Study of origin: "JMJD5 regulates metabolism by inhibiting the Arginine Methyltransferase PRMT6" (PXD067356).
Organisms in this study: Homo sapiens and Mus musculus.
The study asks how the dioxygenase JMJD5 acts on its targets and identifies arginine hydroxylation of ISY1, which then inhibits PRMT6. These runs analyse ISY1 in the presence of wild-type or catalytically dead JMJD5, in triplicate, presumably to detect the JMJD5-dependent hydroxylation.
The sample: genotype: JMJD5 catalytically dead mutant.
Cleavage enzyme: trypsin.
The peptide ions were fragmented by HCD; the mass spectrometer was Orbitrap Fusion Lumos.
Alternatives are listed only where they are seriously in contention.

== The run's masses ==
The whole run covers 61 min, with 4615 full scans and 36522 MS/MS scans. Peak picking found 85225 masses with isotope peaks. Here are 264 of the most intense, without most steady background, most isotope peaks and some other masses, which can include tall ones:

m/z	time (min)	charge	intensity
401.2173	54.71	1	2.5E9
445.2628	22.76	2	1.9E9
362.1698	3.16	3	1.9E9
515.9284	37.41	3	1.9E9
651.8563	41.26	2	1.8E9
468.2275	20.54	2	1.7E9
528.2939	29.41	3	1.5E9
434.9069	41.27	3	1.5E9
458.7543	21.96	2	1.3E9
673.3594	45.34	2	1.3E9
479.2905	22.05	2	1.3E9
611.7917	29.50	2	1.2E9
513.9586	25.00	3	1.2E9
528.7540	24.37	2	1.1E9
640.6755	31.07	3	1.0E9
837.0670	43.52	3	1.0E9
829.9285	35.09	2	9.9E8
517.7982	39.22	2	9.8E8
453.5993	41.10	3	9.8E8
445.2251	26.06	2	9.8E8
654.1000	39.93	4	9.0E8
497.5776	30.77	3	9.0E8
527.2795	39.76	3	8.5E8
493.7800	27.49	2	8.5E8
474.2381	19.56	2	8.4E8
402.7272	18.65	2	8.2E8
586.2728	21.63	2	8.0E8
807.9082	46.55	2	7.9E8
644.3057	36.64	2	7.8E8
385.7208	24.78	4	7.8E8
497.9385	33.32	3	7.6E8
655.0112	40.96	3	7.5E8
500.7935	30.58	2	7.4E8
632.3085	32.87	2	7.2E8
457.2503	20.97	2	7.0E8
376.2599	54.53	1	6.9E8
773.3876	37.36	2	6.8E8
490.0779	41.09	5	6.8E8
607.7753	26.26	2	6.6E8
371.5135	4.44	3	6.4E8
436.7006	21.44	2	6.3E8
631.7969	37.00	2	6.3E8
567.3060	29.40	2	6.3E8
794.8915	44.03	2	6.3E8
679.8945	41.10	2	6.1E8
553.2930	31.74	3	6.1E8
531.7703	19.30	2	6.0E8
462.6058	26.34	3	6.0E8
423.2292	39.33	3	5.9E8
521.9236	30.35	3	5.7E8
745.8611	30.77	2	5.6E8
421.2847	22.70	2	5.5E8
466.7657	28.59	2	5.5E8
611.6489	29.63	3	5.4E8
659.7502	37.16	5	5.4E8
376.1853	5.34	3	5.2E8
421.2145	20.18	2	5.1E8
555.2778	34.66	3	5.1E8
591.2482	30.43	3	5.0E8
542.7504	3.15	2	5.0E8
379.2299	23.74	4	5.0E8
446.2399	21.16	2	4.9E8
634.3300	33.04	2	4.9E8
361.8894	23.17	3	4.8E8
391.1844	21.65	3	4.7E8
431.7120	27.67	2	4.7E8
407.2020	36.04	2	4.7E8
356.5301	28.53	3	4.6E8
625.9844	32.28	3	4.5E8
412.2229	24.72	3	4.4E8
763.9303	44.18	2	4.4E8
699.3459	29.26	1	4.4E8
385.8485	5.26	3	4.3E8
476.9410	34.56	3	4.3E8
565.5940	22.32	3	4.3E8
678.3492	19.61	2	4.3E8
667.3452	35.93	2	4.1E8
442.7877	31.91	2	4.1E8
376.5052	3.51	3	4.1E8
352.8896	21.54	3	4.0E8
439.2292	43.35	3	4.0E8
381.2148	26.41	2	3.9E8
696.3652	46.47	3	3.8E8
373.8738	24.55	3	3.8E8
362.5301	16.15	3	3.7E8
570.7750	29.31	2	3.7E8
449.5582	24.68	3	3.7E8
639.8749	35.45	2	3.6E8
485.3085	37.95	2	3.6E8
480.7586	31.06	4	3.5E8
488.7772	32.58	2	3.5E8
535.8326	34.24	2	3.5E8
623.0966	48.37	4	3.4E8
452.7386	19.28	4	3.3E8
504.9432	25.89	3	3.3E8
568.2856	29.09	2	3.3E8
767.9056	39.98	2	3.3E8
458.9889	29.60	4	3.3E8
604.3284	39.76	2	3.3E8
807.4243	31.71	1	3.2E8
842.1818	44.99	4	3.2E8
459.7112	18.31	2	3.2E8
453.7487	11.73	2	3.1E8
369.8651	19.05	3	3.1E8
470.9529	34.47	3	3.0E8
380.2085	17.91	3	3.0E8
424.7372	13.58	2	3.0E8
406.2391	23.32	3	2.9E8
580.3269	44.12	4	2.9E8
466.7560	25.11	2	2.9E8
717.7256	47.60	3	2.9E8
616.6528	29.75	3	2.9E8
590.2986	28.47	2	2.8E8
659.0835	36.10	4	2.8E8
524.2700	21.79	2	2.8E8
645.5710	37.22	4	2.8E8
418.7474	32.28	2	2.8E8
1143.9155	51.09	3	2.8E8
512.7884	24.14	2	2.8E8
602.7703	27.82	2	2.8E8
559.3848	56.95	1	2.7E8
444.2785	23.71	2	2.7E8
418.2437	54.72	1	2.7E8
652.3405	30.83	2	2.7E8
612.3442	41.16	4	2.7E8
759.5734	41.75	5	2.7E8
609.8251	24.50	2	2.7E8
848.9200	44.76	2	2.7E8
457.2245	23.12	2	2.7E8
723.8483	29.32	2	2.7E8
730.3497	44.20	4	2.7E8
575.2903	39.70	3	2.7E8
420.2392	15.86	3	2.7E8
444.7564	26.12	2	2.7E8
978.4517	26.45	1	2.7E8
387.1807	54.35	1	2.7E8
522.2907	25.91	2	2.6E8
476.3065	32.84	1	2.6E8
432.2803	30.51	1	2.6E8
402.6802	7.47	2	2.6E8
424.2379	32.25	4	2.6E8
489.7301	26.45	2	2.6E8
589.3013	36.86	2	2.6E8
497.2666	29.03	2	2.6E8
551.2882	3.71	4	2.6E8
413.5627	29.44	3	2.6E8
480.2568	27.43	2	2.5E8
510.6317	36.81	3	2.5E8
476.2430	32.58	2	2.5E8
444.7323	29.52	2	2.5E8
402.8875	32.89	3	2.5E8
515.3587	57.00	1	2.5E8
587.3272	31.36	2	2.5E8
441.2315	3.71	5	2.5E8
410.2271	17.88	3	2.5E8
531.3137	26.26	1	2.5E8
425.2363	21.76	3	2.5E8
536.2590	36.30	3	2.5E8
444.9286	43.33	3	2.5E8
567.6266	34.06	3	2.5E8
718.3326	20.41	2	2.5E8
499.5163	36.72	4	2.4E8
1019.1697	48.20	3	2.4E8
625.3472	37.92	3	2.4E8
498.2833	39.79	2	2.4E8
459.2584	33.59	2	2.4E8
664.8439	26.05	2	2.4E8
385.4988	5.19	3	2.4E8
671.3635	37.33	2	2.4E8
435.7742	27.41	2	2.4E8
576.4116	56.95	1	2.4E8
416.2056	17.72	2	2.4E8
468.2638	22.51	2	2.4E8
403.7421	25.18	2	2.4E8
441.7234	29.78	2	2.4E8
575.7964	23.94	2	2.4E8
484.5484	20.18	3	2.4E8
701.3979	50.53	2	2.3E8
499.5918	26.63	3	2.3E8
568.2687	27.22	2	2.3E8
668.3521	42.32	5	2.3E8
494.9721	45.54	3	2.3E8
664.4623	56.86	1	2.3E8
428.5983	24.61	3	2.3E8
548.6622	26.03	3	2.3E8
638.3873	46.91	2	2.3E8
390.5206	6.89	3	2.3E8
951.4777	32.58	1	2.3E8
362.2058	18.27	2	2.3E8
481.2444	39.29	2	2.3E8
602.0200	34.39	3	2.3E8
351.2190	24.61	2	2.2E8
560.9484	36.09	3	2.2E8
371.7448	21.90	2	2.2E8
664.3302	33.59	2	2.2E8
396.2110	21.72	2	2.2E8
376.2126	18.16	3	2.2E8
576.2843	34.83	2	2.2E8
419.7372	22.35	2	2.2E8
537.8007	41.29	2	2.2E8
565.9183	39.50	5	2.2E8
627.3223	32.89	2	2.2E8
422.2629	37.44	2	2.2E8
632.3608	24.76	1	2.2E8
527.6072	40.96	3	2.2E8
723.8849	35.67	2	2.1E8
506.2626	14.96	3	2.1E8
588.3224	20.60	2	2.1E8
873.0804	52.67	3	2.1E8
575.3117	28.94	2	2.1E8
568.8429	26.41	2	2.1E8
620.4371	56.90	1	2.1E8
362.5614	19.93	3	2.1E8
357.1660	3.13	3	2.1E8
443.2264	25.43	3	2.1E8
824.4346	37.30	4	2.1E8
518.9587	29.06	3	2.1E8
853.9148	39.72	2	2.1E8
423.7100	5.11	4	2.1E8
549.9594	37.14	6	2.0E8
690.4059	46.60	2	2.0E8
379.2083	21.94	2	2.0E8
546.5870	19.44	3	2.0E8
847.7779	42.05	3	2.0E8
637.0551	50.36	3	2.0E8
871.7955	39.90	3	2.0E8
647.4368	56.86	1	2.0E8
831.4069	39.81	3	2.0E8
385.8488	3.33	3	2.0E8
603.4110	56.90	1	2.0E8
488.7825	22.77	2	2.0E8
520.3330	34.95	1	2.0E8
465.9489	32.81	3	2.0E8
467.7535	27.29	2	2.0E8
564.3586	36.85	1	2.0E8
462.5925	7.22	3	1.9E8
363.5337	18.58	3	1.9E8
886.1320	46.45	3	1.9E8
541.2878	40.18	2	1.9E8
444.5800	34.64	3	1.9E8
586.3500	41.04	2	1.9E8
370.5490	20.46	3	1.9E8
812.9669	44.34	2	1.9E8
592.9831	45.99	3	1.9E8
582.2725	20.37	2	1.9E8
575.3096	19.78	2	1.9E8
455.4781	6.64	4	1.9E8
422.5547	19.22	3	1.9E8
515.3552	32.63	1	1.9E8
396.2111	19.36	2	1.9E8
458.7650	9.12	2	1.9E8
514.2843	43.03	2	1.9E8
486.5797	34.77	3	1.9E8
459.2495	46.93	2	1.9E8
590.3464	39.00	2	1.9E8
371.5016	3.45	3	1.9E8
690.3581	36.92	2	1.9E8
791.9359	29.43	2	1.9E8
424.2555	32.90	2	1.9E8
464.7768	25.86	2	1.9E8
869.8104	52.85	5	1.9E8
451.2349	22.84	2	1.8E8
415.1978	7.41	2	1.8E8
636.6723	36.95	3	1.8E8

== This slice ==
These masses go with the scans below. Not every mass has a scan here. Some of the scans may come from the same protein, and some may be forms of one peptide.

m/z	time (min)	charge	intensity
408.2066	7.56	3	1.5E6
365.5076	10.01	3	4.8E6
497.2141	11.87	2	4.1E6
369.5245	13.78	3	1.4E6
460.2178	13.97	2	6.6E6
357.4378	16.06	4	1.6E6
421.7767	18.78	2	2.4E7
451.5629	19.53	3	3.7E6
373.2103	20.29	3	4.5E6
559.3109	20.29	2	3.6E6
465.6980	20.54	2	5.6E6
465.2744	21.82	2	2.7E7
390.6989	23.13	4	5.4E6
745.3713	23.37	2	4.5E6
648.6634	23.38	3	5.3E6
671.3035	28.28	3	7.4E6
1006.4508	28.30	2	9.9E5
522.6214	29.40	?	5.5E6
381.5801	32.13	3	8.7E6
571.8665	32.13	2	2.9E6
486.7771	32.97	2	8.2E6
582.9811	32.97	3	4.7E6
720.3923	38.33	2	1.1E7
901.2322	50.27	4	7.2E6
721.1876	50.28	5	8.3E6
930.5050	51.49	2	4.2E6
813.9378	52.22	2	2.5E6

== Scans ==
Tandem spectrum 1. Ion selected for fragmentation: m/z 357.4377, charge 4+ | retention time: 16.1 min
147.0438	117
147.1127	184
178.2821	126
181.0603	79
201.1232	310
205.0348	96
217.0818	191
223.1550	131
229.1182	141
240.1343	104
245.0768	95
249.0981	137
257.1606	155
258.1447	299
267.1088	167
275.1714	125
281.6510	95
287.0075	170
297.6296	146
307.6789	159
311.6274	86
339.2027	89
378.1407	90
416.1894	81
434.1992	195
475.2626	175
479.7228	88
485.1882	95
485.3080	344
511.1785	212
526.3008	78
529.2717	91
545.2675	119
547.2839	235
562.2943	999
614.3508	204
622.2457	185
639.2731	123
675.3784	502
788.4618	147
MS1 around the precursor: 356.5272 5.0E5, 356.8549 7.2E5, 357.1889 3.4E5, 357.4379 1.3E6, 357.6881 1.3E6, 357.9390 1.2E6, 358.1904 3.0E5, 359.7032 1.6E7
Ion assignments:
ion	m/z
y1+	147.1127
y4+	475.2626
y5+	562.2943
y5++	281.6510
y6+	675.3784
y7+	788.4618
b5+	639.2731
y5-NH3+	545.2675
b4-NH3+	485.1882
b5-NH3+	622.2457
b5-NH3++	311.6274
int. LSG-H2O	240.1343
int. LSG	258.1447
int. SGRD	416.1894
int. DEEH	511.1785
What it could be:
* KDEEHILSGRDK: probable, 90%
Protein: GPALPP motifs-containing protein 1 (GPALPP1, Q8IXQ4)

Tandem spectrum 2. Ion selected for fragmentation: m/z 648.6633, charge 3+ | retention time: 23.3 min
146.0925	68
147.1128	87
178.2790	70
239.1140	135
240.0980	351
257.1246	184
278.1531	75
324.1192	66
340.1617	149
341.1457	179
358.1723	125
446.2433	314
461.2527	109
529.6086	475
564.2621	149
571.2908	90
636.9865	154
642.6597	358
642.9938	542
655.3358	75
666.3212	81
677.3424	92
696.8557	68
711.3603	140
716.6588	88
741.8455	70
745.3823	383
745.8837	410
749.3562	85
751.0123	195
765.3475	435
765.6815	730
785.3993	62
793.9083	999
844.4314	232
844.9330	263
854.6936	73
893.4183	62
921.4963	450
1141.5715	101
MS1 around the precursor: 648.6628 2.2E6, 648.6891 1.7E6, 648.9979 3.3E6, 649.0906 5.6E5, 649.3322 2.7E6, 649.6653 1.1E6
Ion assignments:
ion	m/z
y1+	147.1128
y2+	278.1531
y4+	446.2433
y6+	711.3603
y8+	921.4963
y8++	461.2527
y12++	696.8557
y13++	745.3823
y14++	793.9083
y14+++	529.6086
y15++	844.4314
b2+	257.1246
b3+	358.1723
y14-NH3++	785.3993
b2-H2O+	239.1140
b2-NH3+	240.0980
b3-H2O+	340.1617
b3-NH3+	341.1457
b7-H2O+	749.3562
parent-H2O+++	642.6597
parent-NH3+++	642.9938
int. PPSQQQ	666.3212
y13++ M+1	745.8837
y15++ M+1	844.9330
What it could be:
* QQTPPSQQQPLHQPAMK: secure, 99%
Protein: Trinucleotide repeat-containing gene 6A protein (TNRC6A, Q8NDV7)

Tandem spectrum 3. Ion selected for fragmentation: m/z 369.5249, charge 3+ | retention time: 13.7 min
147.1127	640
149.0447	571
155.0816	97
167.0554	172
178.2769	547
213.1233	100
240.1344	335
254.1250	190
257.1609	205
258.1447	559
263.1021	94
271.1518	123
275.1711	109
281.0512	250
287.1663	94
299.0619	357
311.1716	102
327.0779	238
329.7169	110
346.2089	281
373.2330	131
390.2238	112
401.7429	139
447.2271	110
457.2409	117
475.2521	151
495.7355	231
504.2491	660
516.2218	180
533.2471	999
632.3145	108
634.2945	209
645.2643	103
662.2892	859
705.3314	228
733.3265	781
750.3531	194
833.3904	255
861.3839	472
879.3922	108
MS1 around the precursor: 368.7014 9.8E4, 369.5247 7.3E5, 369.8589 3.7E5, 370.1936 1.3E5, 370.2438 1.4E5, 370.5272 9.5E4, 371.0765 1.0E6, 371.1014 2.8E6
Ion assignments:
ion	m/z
y1+	147.1127
y2+	275.1711
y3+	346.2089
y4+	475.2521
y7++	447.2271
y8++	504.2491
b5+	632.3145
y2-H2O+	257.1609
y2-NH3+	258.1447
y4-H2O+	457.2409
y8-NH3++	495.7355
int. NRFD	533.2471
What it could be:
* VNRFDEAQK: secure, 99%
Protein: GPALPP motifs-containing protein 1 (GPALPP1, Q8IXQ4)

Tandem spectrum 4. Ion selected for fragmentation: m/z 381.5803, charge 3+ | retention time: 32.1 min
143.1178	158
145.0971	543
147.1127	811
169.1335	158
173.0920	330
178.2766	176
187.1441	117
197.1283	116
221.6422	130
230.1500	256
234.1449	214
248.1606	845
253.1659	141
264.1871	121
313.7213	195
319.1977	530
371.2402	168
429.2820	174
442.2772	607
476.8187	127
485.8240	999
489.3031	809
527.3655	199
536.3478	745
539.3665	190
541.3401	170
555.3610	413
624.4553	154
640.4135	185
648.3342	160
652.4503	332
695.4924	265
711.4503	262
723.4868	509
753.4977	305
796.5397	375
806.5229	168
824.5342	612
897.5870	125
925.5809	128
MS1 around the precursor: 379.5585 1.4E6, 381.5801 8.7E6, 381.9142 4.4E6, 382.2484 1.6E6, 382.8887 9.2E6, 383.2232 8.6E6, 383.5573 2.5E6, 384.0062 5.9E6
Ion assignments:
ion	m/z
y1+	147.1127
y2+	248.1606
y3+	319.1977
y5+	489.3031
y8++	429.2820
y9++	485.8240
y10++	536.3478
b2+	173.0920
b4+	442.2772
b4++	221.6422
b5+	555.3610
b7+	711.4503
b8+	824.5342
y2-H2O+	230.1500
y9-H2O++	476.8187
b8-H2O+	806.5229
a2+	145.0971
a5+	527.3655
a8+	796.5397
int. TIR	371.2402
What it could be:
* ATIRIVGLATK: secure, 99%
Protein: Isoform 2 of Centrosomal protein of 78 kDa (CEP78, Q5JTW2-2)

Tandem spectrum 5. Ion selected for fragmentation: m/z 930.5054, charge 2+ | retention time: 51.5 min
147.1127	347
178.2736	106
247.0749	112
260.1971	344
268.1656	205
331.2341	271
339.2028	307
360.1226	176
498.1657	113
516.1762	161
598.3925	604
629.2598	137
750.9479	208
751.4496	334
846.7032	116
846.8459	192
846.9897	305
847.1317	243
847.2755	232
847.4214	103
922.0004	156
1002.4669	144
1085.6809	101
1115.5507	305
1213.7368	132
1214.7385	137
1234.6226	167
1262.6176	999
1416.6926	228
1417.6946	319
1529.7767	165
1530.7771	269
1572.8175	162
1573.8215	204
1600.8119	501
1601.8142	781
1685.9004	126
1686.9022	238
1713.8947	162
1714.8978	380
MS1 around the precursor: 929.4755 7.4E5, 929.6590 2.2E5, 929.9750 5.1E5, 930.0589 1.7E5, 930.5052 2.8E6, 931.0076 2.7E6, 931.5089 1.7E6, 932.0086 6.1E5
Ion assignments:
ion	m/z
y1+	147.1127
y2+	260.1971
y3+	331.2341
y6+	598.3925
y10+	1085.6809
y11+	1213.7368
y14++	750.9479
b3+	360.1226
b9+	1002.4669
b10+	1115.5507
b11+	1262.6176
b13+	1416.6926
b14+	1529.7767
b15+	1600.8119
b16+	1713.8947
b5-H2O+	516.1762
b6-H2O+	629.2598
a11+	1234.6226
a15+	1572.8175
a16+	1685.9004
parent-NH3++	922.0004
int. MD	247.0749
int. PGL	268.1656
int. PGLA	339.2028
y14++ M+1	751.4496
y11+ M+1	1214.7385
b13+ M+1	1417.6946
b14+ M+1	1530.7771
a15+ M+1	1573.8215
b15+ M+1	1601.8142
a16+ M+1	1686.9022
What it could be:
* [+42.0106]-AMDSSLQARLFPGLAIK: secure, 99%
Protein: Kinesin-like protein KIF2C (KIF2C, Q99661)

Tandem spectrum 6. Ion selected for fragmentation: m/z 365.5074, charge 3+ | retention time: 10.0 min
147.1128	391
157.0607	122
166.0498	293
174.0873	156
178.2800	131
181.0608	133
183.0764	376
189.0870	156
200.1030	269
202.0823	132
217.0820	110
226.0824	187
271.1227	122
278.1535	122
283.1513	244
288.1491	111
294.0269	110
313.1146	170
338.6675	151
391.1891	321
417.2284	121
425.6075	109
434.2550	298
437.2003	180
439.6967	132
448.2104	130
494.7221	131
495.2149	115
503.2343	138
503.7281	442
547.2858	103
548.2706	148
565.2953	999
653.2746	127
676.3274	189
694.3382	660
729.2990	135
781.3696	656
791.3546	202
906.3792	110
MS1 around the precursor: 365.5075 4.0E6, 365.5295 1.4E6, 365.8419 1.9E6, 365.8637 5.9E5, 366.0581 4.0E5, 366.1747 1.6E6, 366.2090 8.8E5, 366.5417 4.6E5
Ion assignments:
ion	m/z
y1+	147.1128
y2+	278.1535
y3+	434.2550
y4+	565.2953
y4++	283.1513
y5+	694.3382
y6+	781.3696
y6++	391.1891
y7++	448.2104
b2+	200.1030
y3-NH3+	417.2284
y4-H2O+	547.2858
y4-NH3+	548.2706
y5-H2O+	676.3274
y5-H2O++	338.6675
y7-NH3++	439.6967
y8-H2O++	503.2343
y8-NH3++	503.7281
b2-NH3+	183.0764
int. NS-CO	174.0873
int. SE-CO	189.0870
int. NS	202.0823
int. SE	217.0820
int. MR	288.1491
What it could be:
* AQNSEMRMK: secure, 99%
Protein: Kinesin-like protein KIF2C (KIF2C, Q99661)

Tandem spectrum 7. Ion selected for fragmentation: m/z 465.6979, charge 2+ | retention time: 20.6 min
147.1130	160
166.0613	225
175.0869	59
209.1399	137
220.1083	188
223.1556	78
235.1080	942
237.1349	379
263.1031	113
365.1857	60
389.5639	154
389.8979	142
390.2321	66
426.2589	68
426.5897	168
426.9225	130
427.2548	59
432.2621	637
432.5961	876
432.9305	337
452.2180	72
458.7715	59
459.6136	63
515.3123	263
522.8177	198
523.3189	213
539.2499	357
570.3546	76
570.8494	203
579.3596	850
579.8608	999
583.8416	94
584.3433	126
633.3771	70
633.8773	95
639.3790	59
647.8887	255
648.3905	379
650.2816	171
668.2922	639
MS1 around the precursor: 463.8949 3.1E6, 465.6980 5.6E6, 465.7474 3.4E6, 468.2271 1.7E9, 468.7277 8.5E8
Ion assignments:
ion	m/z
y1+	147.1130
y3+	365.1857
y4+	452.2180
y5+	539.2499
y6+	668.2922
b2+	263.1031
y6-H2O+	650.2816
a2+	235.1080
What it could be:
* DFESSSMK: secure, 99%
Protein: E3 ubiquitin-protein ligase RBBP6 (RBBP6, Q7Z6E9)

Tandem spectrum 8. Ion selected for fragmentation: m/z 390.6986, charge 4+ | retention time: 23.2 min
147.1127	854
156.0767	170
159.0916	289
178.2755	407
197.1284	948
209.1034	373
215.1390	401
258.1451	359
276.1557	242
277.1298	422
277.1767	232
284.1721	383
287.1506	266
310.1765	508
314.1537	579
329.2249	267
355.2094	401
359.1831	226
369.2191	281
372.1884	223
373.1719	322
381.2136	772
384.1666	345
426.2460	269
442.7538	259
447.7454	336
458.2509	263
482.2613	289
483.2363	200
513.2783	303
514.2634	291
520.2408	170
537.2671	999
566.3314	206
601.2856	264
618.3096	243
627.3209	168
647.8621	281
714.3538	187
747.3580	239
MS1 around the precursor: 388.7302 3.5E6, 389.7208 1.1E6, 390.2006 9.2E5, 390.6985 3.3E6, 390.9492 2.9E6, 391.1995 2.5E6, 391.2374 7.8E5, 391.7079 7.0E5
Ion assignments:
ion	m/z
y1+	147.1127
y2+	284.1721
y3+	355.2094
y4+	426.2460
y5+	513.2783
y6+	627.3209
y7+	714.3538
imm W	159.0916
What it could be:
* VQRFWESNSAAHK: secure, 99%
Protein: RRP12-like protein (RRP12, Q5JTH9)

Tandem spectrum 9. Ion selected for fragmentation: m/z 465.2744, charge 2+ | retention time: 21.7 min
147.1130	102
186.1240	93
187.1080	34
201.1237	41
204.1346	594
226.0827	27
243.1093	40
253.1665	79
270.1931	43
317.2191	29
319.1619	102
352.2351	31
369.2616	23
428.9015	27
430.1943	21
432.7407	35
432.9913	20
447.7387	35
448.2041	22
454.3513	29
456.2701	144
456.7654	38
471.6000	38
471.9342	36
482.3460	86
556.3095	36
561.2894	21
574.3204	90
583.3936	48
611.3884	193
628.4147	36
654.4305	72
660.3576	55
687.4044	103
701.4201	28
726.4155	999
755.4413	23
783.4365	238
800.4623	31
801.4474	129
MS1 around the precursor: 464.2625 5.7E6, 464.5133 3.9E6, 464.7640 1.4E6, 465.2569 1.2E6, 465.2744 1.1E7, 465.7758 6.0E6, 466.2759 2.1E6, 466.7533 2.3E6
Ion assignments:
ion	m/z
y1+	147.1130
y2+	204.1346
y3+	319.1619
y4+	448.2041
y5+	561.2894
y6+	660.3576
b2+	270.1931
b3+	369.2616
b4+	482.3460
b5+	611.3884
b6+	726.4155
b7+	783.4365
y2-H2O+	186.1240
y2-NH3+	187.1080
y4-H2O+	430.1943
b2-NH3+	253.1665
b3-NH3+	352.2351
a4+	454.3513
a5+	583.3936
a7+	755.4413
parent-H2O++	456.2701
parent-NH3++	456.7654
What it could be:
* LRVLEDGK: secure, 99%
Protein: Kinesin-like protein KIF2C (KIF2C, Q99661) (or a close relative)

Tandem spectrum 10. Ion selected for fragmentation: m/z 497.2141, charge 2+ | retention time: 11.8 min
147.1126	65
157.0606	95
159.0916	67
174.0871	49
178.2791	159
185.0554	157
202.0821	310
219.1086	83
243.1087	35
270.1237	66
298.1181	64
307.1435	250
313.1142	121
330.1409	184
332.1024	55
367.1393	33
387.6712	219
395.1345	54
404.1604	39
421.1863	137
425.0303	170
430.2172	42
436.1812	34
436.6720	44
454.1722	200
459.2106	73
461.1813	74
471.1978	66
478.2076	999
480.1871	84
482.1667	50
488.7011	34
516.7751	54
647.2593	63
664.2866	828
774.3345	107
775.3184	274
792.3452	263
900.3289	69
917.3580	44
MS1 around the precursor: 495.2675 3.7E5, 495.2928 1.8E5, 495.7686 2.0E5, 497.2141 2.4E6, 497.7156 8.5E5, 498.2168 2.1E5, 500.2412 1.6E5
Ion assignments:
ion	m/z
y1+	147.1126
y2+	307.1435
y3+	421.1863
y4+	478.2076
y5+	664.2866
y6+	792.3452
b2+	202.0821
b3+	330.1409
y3-NH3+	404.1604
y4-NH3+	461.1813
y5-NH3+	647.2593
y6-NH3+	775.3184
b2-NH3+	185.0554
b3-NH3+	313.1142
a2+	174.0871
parent-NH3++	488.7011
int. NQ	243.1087
int. GNC[+57.0215]	332.1024
imm W	159.0916
What it could be:
* SNQWGNC[+57.0215]K: secure, 99%
Protein: Trinucleotide repeat-containing gene 6A protein (TNRC6A, Q8NDV7)

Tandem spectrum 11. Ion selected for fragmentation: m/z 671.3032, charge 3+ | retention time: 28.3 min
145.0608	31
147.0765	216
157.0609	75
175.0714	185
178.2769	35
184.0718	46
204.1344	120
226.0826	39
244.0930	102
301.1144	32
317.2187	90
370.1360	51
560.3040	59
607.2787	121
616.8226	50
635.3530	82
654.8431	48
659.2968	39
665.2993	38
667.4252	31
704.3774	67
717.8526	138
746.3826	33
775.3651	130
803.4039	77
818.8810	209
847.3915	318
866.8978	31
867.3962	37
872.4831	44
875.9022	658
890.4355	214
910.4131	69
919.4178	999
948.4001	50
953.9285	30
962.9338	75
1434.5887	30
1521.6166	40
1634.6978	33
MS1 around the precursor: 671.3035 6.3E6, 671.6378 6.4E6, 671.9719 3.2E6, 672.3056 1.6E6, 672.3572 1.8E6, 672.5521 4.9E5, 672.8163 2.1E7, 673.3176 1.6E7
Ion assignments:
ion	m/z
y2+	204.1344
y3+	317.2187
y5+	560.3040
y6+	746.3826
y7+	803.4039
y8+	890.4355
y11++	616.8226
y13++	717.8526
y14++	775.3651
y15++	818.8810
y16++	847.3915
y17++	875.9022
y18++	919.4178
y19++	962.9338
b2+	175.0714
y17-H2O++	866.8978
y17-NH3++	867.3962
y18-H2O++	910.4131
y19-H2O++	953.9285
b2-H2O+	157.0609
b3-H2O+	244.0930
b4-H2O+	301.1144
b15-H2O+	1434.5887
a2+	147.0765
parent-H2O+++	665.2993
int. SG	145.0608
What it could be:
* SSSGGSDSDRSVSGWNELGK: secure, 99%
Protein: Trinucleotide repeat-containing gene 6A protein (TNRC6A, Q8NDV7)

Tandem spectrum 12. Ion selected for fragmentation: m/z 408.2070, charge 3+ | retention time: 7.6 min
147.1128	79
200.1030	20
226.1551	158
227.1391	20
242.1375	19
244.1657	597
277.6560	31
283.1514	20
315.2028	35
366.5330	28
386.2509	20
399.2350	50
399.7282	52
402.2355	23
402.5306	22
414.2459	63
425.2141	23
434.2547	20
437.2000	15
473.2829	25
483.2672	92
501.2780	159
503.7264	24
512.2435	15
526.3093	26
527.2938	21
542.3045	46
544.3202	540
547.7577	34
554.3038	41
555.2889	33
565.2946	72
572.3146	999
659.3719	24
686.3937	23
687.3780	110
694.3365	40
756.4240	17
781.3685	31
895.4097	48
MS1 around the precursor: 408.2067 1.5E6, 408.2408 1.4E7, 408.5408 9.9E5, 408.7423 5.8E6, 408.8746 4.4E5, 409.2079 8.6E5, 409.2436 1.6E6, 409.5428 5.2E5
Compared with scan 6, this peptide measures about 128.10 Da heavier. Recurring here: that scan's y1+, y3+, y4+, y4++, y5+ and y6+.
Ion assignments:
ion	m/z
y1+	147.1128
y3+	434.2547
y4+	565.2946
y4++	283.1514
y5+	694.3365
y6+	781.3685
y7+	895.4097
y8++	512.2435
y9++	547.7577
y8-NH3++	503.7264
b4-NH3+	425.2141
parent-NH3+++	402.5306
What it could be:
* KAQNSEMRMK: probable, 90%
Protein: Kinesin-like protein KIF2C (KIF2C, Q99661)
Likely co-fragmented peptide: RSAVSAPK, 2+, precursor 408.24. Ions: y2+ 244.1657, y3+ 315.2028, y4+ 402.2355, b4+ 414.2459, b5+ 501.2780, b6+ 572.3146, y7+ 659.3719

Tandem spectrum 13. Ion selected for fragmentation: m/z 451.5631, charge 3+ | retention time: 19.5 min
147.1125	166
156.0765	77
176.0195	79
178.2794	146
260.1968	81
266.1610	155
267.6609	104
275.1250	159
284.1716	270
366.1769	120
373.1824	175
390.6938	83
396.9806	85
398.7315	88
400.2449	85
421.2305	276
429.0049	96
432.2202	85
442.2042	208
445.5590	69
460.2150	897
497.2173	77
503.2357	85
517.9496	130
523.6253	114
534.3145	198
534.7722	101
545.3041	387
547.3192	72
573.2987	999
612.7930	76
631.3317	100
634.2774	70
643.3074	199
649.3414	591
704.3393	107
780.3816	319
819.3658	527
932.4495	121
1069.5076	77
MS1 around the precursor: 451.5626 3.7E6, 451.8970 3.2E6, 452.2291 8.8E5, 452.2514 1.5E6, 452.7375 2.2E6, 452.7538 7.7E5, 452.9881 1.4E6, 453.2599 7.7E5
Ion assignments:
ion	m/z
y1+	147.1125
y2+	284.1716
y3+	421.2305
y4+	534.3145
y4++	267.6609
y5+	649.3414
y6+	780.3816
y6++	390.6938
b3+	373.1824
b4+	460.2150
b5+	573.2987
b6+	704.3393
b7+	819.3658
b8+	932.4495
b9+	1069.5076
y2-H2O+	266.1610
y5-H2O+	631.3317
b4-H2O+	442.2042
a4+	432.2202
a5+	545.3041
parent-H2O+++	445.5590
int. HH	275.1250
int. DIH	366.1769
int. MDIH	497.2173
int. DIHH	503.2357
What it could be:
* RSESLMDIHHK: secure, 99%
Protein: GPALPP motifs-containing protein 1 (GPALPP1, Q8IXQ4)

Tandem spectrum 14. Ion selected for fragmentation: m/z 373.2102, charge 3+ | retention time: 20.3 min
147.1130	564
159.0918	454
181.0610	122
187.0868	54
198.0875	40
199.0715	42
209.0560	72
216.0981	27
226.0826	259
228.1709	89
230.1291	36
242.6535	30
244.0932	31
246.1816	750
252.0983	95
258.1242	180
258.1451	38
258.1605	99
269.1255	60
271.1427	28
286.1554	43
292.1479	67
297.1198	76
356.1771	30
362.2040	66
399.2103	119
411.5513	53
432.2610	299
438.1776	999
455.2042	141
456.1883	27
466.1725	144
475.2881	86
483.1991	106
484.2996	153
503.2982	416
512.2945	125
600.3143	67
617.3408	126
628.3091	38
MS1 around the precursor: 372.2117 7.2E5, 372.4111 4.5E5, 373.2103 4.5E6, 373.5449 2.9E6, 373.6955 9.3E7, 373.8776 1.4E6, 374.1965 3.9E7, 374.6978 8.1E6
Ion assignments:
ion	m/z
y1+	147.1130
y3+	362.2040
y4+	475.2881
b4+	399.2103
b5+	512.2945
y2-NH3+	258.1451
a5+	484.2996
What it could be:
* ARGNIMLSQK: secure, 98%
Protein: Peroxisomal multifunctional enzyme type 2 (HSD17B4, P51659)

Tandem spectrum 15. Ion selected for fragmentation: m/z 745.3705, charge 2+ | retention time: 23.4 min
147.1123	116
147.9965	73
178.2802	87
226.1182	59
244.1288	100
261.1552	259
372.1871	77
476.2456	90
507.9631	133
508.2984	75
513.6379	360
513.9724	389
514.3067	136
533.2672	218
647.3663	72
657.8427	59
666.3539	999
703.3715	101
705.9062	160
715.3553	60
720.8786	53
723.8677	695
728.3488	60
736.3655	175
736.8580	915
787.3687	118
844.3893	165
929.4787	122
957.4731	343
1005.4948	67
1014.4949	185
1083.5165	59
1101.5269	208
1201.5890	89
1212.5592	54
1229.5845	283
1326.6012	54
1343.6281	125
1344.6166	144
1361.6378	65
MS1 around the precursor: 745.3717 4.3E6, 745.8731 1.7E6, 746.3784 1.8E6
Ion assignments:
ion	m/z
y1+	147.1123
y2+	261.1552
y4+	476.2456
y5+	533.2672
y7+	703.3715
y10+	1005.4948
y13++	666.3539
b7+	787.3687
b8+	844.3893
b9+	957.4731
b10+	1014.4949
b11+	1101.5269
b12+	1229.5845
b13+	1343.6281
y2-NH3+	244.1288
y3-NH3+	372.1871
y13-NH3++	657.8427
b11-H2O+	1083.5165
b12-NH3+	1212.5592
b13-NH3+	1326.6012
a9+	929.4787
a12+	1201.5890
parent-H2O++	736.3655
parent-NH3++	736.8580
What it could be:
* [+43.0058]-DGLRNSTGLGSQNK: probable, 85%
Protein: Trinucleotide repeat-containing gene 6A protein (TNRC6A, Q8NDV7)

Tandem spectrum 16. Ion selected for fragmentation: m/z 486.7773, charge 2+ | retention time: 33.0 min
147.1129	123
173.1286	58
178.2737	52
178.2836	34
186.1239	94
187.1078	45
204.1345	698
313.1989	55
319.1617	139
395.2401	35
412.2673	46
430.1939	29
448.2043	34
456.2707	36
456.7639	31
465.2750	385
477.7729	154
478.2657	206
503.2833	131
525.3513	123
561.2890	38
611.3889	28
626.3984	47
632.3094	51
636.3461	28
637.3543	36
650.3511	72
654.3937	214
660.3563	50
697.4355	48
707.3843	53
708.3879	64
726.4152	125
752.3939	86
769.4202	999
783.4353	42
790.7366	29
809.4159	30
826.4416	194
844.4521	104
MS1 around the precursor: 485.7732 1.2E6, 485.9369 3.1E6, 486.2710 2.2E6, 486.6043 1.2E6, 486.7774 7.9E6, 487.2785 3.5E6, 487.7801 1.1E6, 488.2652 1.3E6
Relative to scan 9, this peptide measures about 43.01 Da heavier. The peaks in common include scan 9's y1+, y2+, y3+, y4+, y5+ and y6+. Shifted by that mass: scan 9's b2+ to 313.1989, b3+ to 412.2673, b4+ to 525.3513, b5+ to 654.3937, b6+ to 769.4202.
Ion assignments:
ion	m/z
y1+	147.1129
y2+	204.1345
y3+	319.1617
y4+	448.2043
y5+	561.2890
y6+	660.3563
b2+	313.1989
b3+	412.2673
b4+	525.3513
b5+	654.3937
b6+	769.4202
b7+	826.4416
y2-H2O+	186.1239
y2-NH3+	187.1078
y4-H2O+	430.1939
b3-NH3+	395.2401
b6-NH3+	752.3939
b7-NH3+	809.4159
a5+	626.3984
parent-H2O++	477.7729
parent-NH3++	478.2657
What it could be:
* [+43.0058]-LRVLEDGK: probable, 90%
Protein: Kinesin-like protein KIF2C (KIF2C, Q99661) (or a close relative)

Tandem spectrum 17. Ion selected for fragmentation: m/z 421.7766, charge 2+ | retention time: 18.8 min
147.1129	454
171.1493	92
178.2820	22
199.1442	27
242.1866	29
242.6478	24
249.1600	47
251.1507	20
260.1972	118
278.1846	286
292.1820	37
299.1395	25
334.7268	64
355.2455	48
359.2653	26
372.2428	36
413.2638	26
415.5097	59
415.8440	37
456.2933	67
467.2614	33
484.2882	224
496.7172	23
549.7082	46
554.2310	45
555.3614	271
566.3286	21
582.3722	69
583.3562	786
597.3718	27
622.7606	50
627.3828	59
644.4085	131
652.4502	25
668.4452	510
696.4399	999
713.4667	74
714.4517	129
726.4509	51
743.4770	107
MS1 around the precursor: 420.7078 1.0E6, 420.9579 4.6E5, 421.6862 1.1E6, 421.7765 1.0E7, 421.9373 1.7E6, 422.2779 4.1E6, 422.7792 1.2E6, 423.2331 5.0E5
Ion assignments:
ion	m/z
y1+	147.1129
y2+	260.1972
y3+	359.2653
y5+	644.4085
y6+	743.4770
y6++	372.2428
b2+	199.1442
b3+	355.2455
b4+	484.2882
b4++	242.6478
b5+	583.3562
b5++	292.1820
b6+	696.4399
y2-H2O+	242.1866
y5-NH3+	627.3828
y6-NH3+	726.4509
b4-NH3+	467.2614
b5-NH3+	566.3286
a2+	171.1493
a4+	456.2933
a5+	555.3614
a6+	668.4452
parent-NH3++	413.2638
What it could be:
* VVREVLK: secure, 99%
Protein: 3-hydroxy-3-methylglutaryl-coenzyme A reductase (HMGCR, P04035)

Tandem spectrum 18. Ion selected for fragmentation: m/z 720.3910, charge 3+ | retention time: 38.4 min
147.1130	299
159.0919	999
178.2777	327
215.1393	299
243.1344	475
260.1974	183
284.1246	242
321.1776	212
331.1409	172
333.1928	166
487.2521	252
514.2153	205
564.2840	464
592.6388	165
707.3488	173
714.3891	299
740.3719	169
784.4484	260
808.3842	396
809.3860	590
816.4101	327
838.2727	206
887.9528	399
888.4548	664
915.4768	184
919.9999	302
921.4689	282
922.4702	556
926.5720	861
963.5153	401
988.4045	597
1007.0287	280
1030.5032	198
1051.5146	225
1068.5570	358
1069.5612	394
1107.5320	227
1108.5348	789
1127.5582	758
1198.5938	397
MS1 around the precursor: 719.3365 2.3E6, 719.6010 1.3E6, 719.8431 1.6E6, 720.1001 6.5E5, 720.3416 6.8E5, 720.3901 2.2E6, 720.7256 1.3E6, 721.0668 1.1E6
Ion assignments:
ion	m/z
y1+	147.1130
y3+	321.1776
b7+	784.4484
b16++	919.9999
b17++	963.5153
b18++	1007.0287
parent-H2O+++	714.3891
What it could be:
* ALRLAMQLEEQASRQISSK: uncertain, 60%
Protein: Kinesin-like protein KIF2C (KIF2C, Q99661), if the peptide is right

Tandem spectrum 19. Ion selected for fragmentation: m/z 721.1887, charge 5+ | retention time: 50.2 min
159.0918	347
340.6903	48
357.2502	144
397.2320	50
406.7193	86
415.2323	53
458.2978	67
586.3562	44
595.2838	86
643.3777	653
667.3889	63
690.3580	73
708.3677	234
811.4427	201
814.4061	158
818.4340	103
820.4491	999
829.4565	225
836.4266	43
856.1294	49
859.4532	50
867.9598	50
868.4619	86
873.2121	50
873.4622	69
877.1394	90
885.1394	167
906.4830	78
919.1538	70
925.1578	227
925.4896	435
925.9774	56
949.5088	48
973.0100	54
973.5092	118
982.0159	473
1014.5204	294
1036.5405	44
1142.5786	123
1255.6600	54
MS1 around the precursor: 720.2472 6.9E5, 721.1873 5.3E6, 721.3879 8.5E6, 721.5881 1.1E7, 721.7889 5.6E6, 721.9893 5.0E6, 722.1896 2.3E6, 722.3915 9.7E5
Ion assignments:
ion	m/z
y3+	357.2502
y4+	458.2978
y5+	586.3562
y6+	643.3777
y7+	829.4565
y7++	415.2323
y9+	973.5092
y15++	820.4491
y22+++	818.4340
y23+++	856.1294
y24+++	885.1394
b5+	595.2838
b6+	708.3677
b8+	949.5088
b9+	1036.5405
b15++	867.9598
b17++	982.0159
b23+++	877.1394
b25+++	925.1578
y7-H2O+	811.4427
y7-NH3++	406.7193
y8-H2O+	868.4619
b6-H2O+	690.3580
b15-NH3++	859.4532
b17-H2O++	973.0100
int. PRVLSN	667.3889
imm W	159.0918
b25+++ M+1	925.4896
What it could be:
* IDQHTLLQSIVNRTDLDPRVLSNSGWGQTPIK: probable, 90%
Protein: Trinucleotide repeat-containing gene 6A protein (TNRC6A, Q8NDV7)

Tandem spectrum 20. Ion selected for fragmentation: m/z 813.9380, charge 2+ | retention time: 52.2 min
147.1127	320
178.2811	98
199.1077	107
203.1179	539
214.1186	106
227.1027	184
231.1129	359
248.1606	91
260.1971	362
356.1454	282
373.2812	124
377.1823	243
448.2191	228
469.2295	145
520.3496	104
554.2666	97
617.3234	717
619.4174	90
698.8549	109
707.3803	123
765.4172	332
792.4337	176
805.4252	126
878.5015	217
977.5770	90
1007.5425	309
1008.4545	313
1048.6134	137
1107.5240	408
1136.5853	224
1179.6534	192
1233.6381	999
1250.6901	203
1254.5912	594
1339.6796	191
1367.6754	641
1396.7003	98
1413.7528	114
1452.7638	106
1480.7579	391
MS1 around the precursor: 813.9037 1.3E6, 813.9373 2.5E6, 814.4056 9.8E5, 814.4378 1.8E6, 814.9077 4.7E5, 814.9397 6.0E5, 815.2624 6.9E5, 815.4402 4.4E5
Ion assignments:
ion	m/z
y1+	147.1127
y2+	260.1971
y3+	373.2812
y4+	520.3496
y5+	619.4174
y8+	977.5770
y9+	1048.6134
y10+	1179.6534
y11+	1250.6901
y12+	1413.7528
y12++	707.3803
b2+	214.1186
b3+	377.1823
b4+	448.2191
b9+	1008.4545
b10+	1107.5240
b10++	554.2666
b11+	1254.5912
b12+	1367.6754
b13+	1480.7579
a12+	1339.6796
a13+	1452.7638
parent-NH3++	805.4252
What it could be:
* [+43.0058]-GIYAMASRDVFLLK: favoured, 75%
Protein: Kinesin-like protein KIF2C (KIF2C, Q99661), if the peptide is right

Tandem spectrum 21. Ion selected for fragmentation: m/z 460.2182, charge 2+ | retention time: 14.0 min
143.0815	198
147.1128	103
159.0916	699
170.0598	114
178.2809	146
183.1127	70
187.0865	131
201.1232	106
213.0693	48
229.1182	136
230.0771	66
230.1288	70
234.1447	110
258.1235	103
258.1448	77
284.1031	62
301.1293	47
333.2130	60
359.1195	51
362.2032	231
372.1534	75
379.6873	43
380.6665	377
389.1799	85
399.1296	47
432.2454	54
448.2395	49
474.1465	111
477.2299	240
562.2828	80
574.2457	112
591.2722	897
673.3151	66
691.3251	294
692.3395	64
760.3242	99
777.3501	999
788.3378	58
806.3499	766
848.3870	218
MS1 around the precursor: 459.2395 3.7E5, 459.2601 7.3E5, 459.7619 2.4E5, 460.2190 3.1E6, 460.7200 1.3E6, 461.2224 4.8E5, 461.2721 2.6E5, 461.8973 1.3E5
Ion assignments:
ion	m/z
y1+	147.1128
y3+	362.2032
y4+	477.2299
y5+	591.2722
y6+	777.3501
y6++	389.1799
y7+	848.3870
b2+	143.0815
y2-NH3+	258.1448
y5-NH3+	574.2457
y6-NH3+	760.3242
y6-NH3++	380.6665
int. ND	230.0771
int. AW-CO	230.1288
int. AW	258.1235
int. WN	301.1293
imm W	159.0916
What it could be:
* AAWNDSQK: secure, 99%
Protein: Trinucleotide repeat-containing gene 6A protein (TNRC6A, Q8NDV7)

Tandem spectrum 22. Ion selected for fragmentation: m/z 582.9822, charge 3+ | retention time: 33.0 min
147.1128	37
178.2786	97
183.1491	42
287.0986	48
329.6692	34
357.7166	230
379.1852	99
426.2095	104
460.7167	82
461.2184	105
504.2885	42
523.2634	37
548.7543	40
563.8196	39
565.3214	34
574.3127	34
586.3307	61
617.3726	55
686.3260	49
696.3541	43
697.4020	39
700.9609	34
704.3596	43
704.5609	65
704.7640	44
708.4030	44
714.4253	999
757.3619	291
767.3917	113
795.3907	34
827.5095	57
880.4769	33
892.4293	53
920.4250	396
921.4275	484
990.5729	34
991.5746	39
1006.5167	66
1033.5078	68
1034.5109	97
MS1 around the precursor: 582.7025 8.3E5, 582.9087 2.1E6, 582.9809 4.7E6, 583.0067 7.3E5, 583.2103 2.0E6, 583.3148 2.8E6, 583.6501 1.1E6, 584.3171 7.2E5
Ion assignments:
ion	m/z
y1+	147.1128
y4+	504.2885
y5+	617.3726
y6+	714.4253
y6++	357.7166
y7+	827.5095
y8+	990.5729
b4+	426.2095
b5+	523.2634
b6+	686.3260
b7+	757.3619
b7++	379.1852
b8+	920.4250
b8++	460.7167
b9+	1033.5078
y6-NH3+	697.4020
a8+	892.4293
y8+ M+1	991.5746
What it could be:
* GRPDPYAYIPLNRSK: secure, 99%
Protein: RRP12-like protein (RRP12, Q5JTH9)

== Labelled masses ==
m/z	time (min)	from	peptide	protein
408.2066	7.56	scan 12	KAQNSEMRMK	KIF2C
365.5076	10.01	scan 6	AQNSEMRMK	KIF2C
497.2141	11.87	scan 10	SNQWGNC[+57.0215]K	TNRC6A
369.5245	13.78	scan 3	VNRFDEAQK	GPALPP1
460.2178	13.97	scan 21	AAWNDSQK	TNRC6A
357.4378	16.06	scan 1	KDEEHILSGRDK	GPALPP1
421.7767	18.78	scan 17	VVREVLK	HMGCR
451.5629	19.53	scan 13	RSESLMDIHHK	GPALPP1
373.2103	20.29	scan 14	ARGNIMLSQK	HSD17B4
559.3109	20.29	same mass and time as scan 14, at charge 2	ARGNIMLSQK	HSD17B4
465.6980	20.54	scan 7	DFESSSMK	RBBP6
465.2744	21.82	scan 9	LRVLEDGK	KIF2C (or a close relative)
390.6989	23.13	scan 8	VQRFWESNSAAHK	RRP12
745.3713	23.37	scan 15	[+43.0058]-DGLRNSTGLGSQNK	TNRC6A
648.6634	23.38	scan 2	QQTPPSQQQPLHQPAMK	TNRC6A
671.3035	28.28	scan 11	SSSGGSDSDRSVSGWNELGK	TNRC6A
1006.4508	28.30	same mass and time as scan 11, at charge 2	SSSGGSDSDRSVSGWNELGK	TNRC6A
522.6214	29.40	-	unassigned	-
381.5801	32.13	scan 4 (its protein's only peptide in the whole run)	ATIRIVGLATK	CEP78 (rests on one peptide)
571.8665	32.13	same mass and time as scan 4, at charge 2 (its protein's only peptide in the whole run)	ATIRIVGLATK	CEP78 (rests on one peptide)
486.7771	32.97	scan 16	[+43.0058]-LRVLEDGK	KIF2C (or a close relative)
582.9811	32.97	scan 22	GRPDPYAYIPLNRSK	RRP12
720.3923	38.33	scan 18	ALRLAMQLEEQASRQISSK (uncertain)	KIF2C, if the peptide is right
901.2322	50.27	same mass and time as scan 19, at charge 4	IDQHTLLQSIVNRTDLDPRVLSNSGWGQTPIK	TNRC6A
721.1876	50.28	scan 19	IDQHTLLQSIVNRTDLDPRVLSNSGWGQTPIK	TNRC6A
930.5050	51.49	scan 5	[+42.0106]-AMDSSLQARLFPGLAIK	KIF2C
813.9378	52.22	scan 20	[+43.0058]-GIYAMASRDVFLLK (uncertain)	KIF2C, if the peptide is right

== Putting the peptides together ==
- Scans 1, 3 and 13: 3 peptides of GPALPP motifs-containing protein 1 (GPALPP1, Q8IXQ4). These scans cover residues 247-258, 272-282 and 309-317 of its 340 residues.
- Scans 2, 10, 11, 15, 19 and 21: 6 peptides of Trinucleotide repeat-containing gene 6A protein (TNRC6A, Q8NDV7). These scans cover residues 281-294, 698-729, 816-823, 827-834, 873-892 and 1468-1484 of its 1962 residues.
- Scans 5, 6, 9, 12 and 16: 4 peptides of Kinesin-like protein KIF2C (KIF2C, Q99661). These scans cover residues 2-18, 209-218 and 419-426 of its 725 residues. 1 of the peptides could also come from a close relative. Scans 18 and 20 may belong here too.
- Scans 8 and 22: 2 peptides of RRP12-like protein (RRP12, Q5JTH9). These scans cover residues 110-122 and 1246-1260 of its 1297 residues.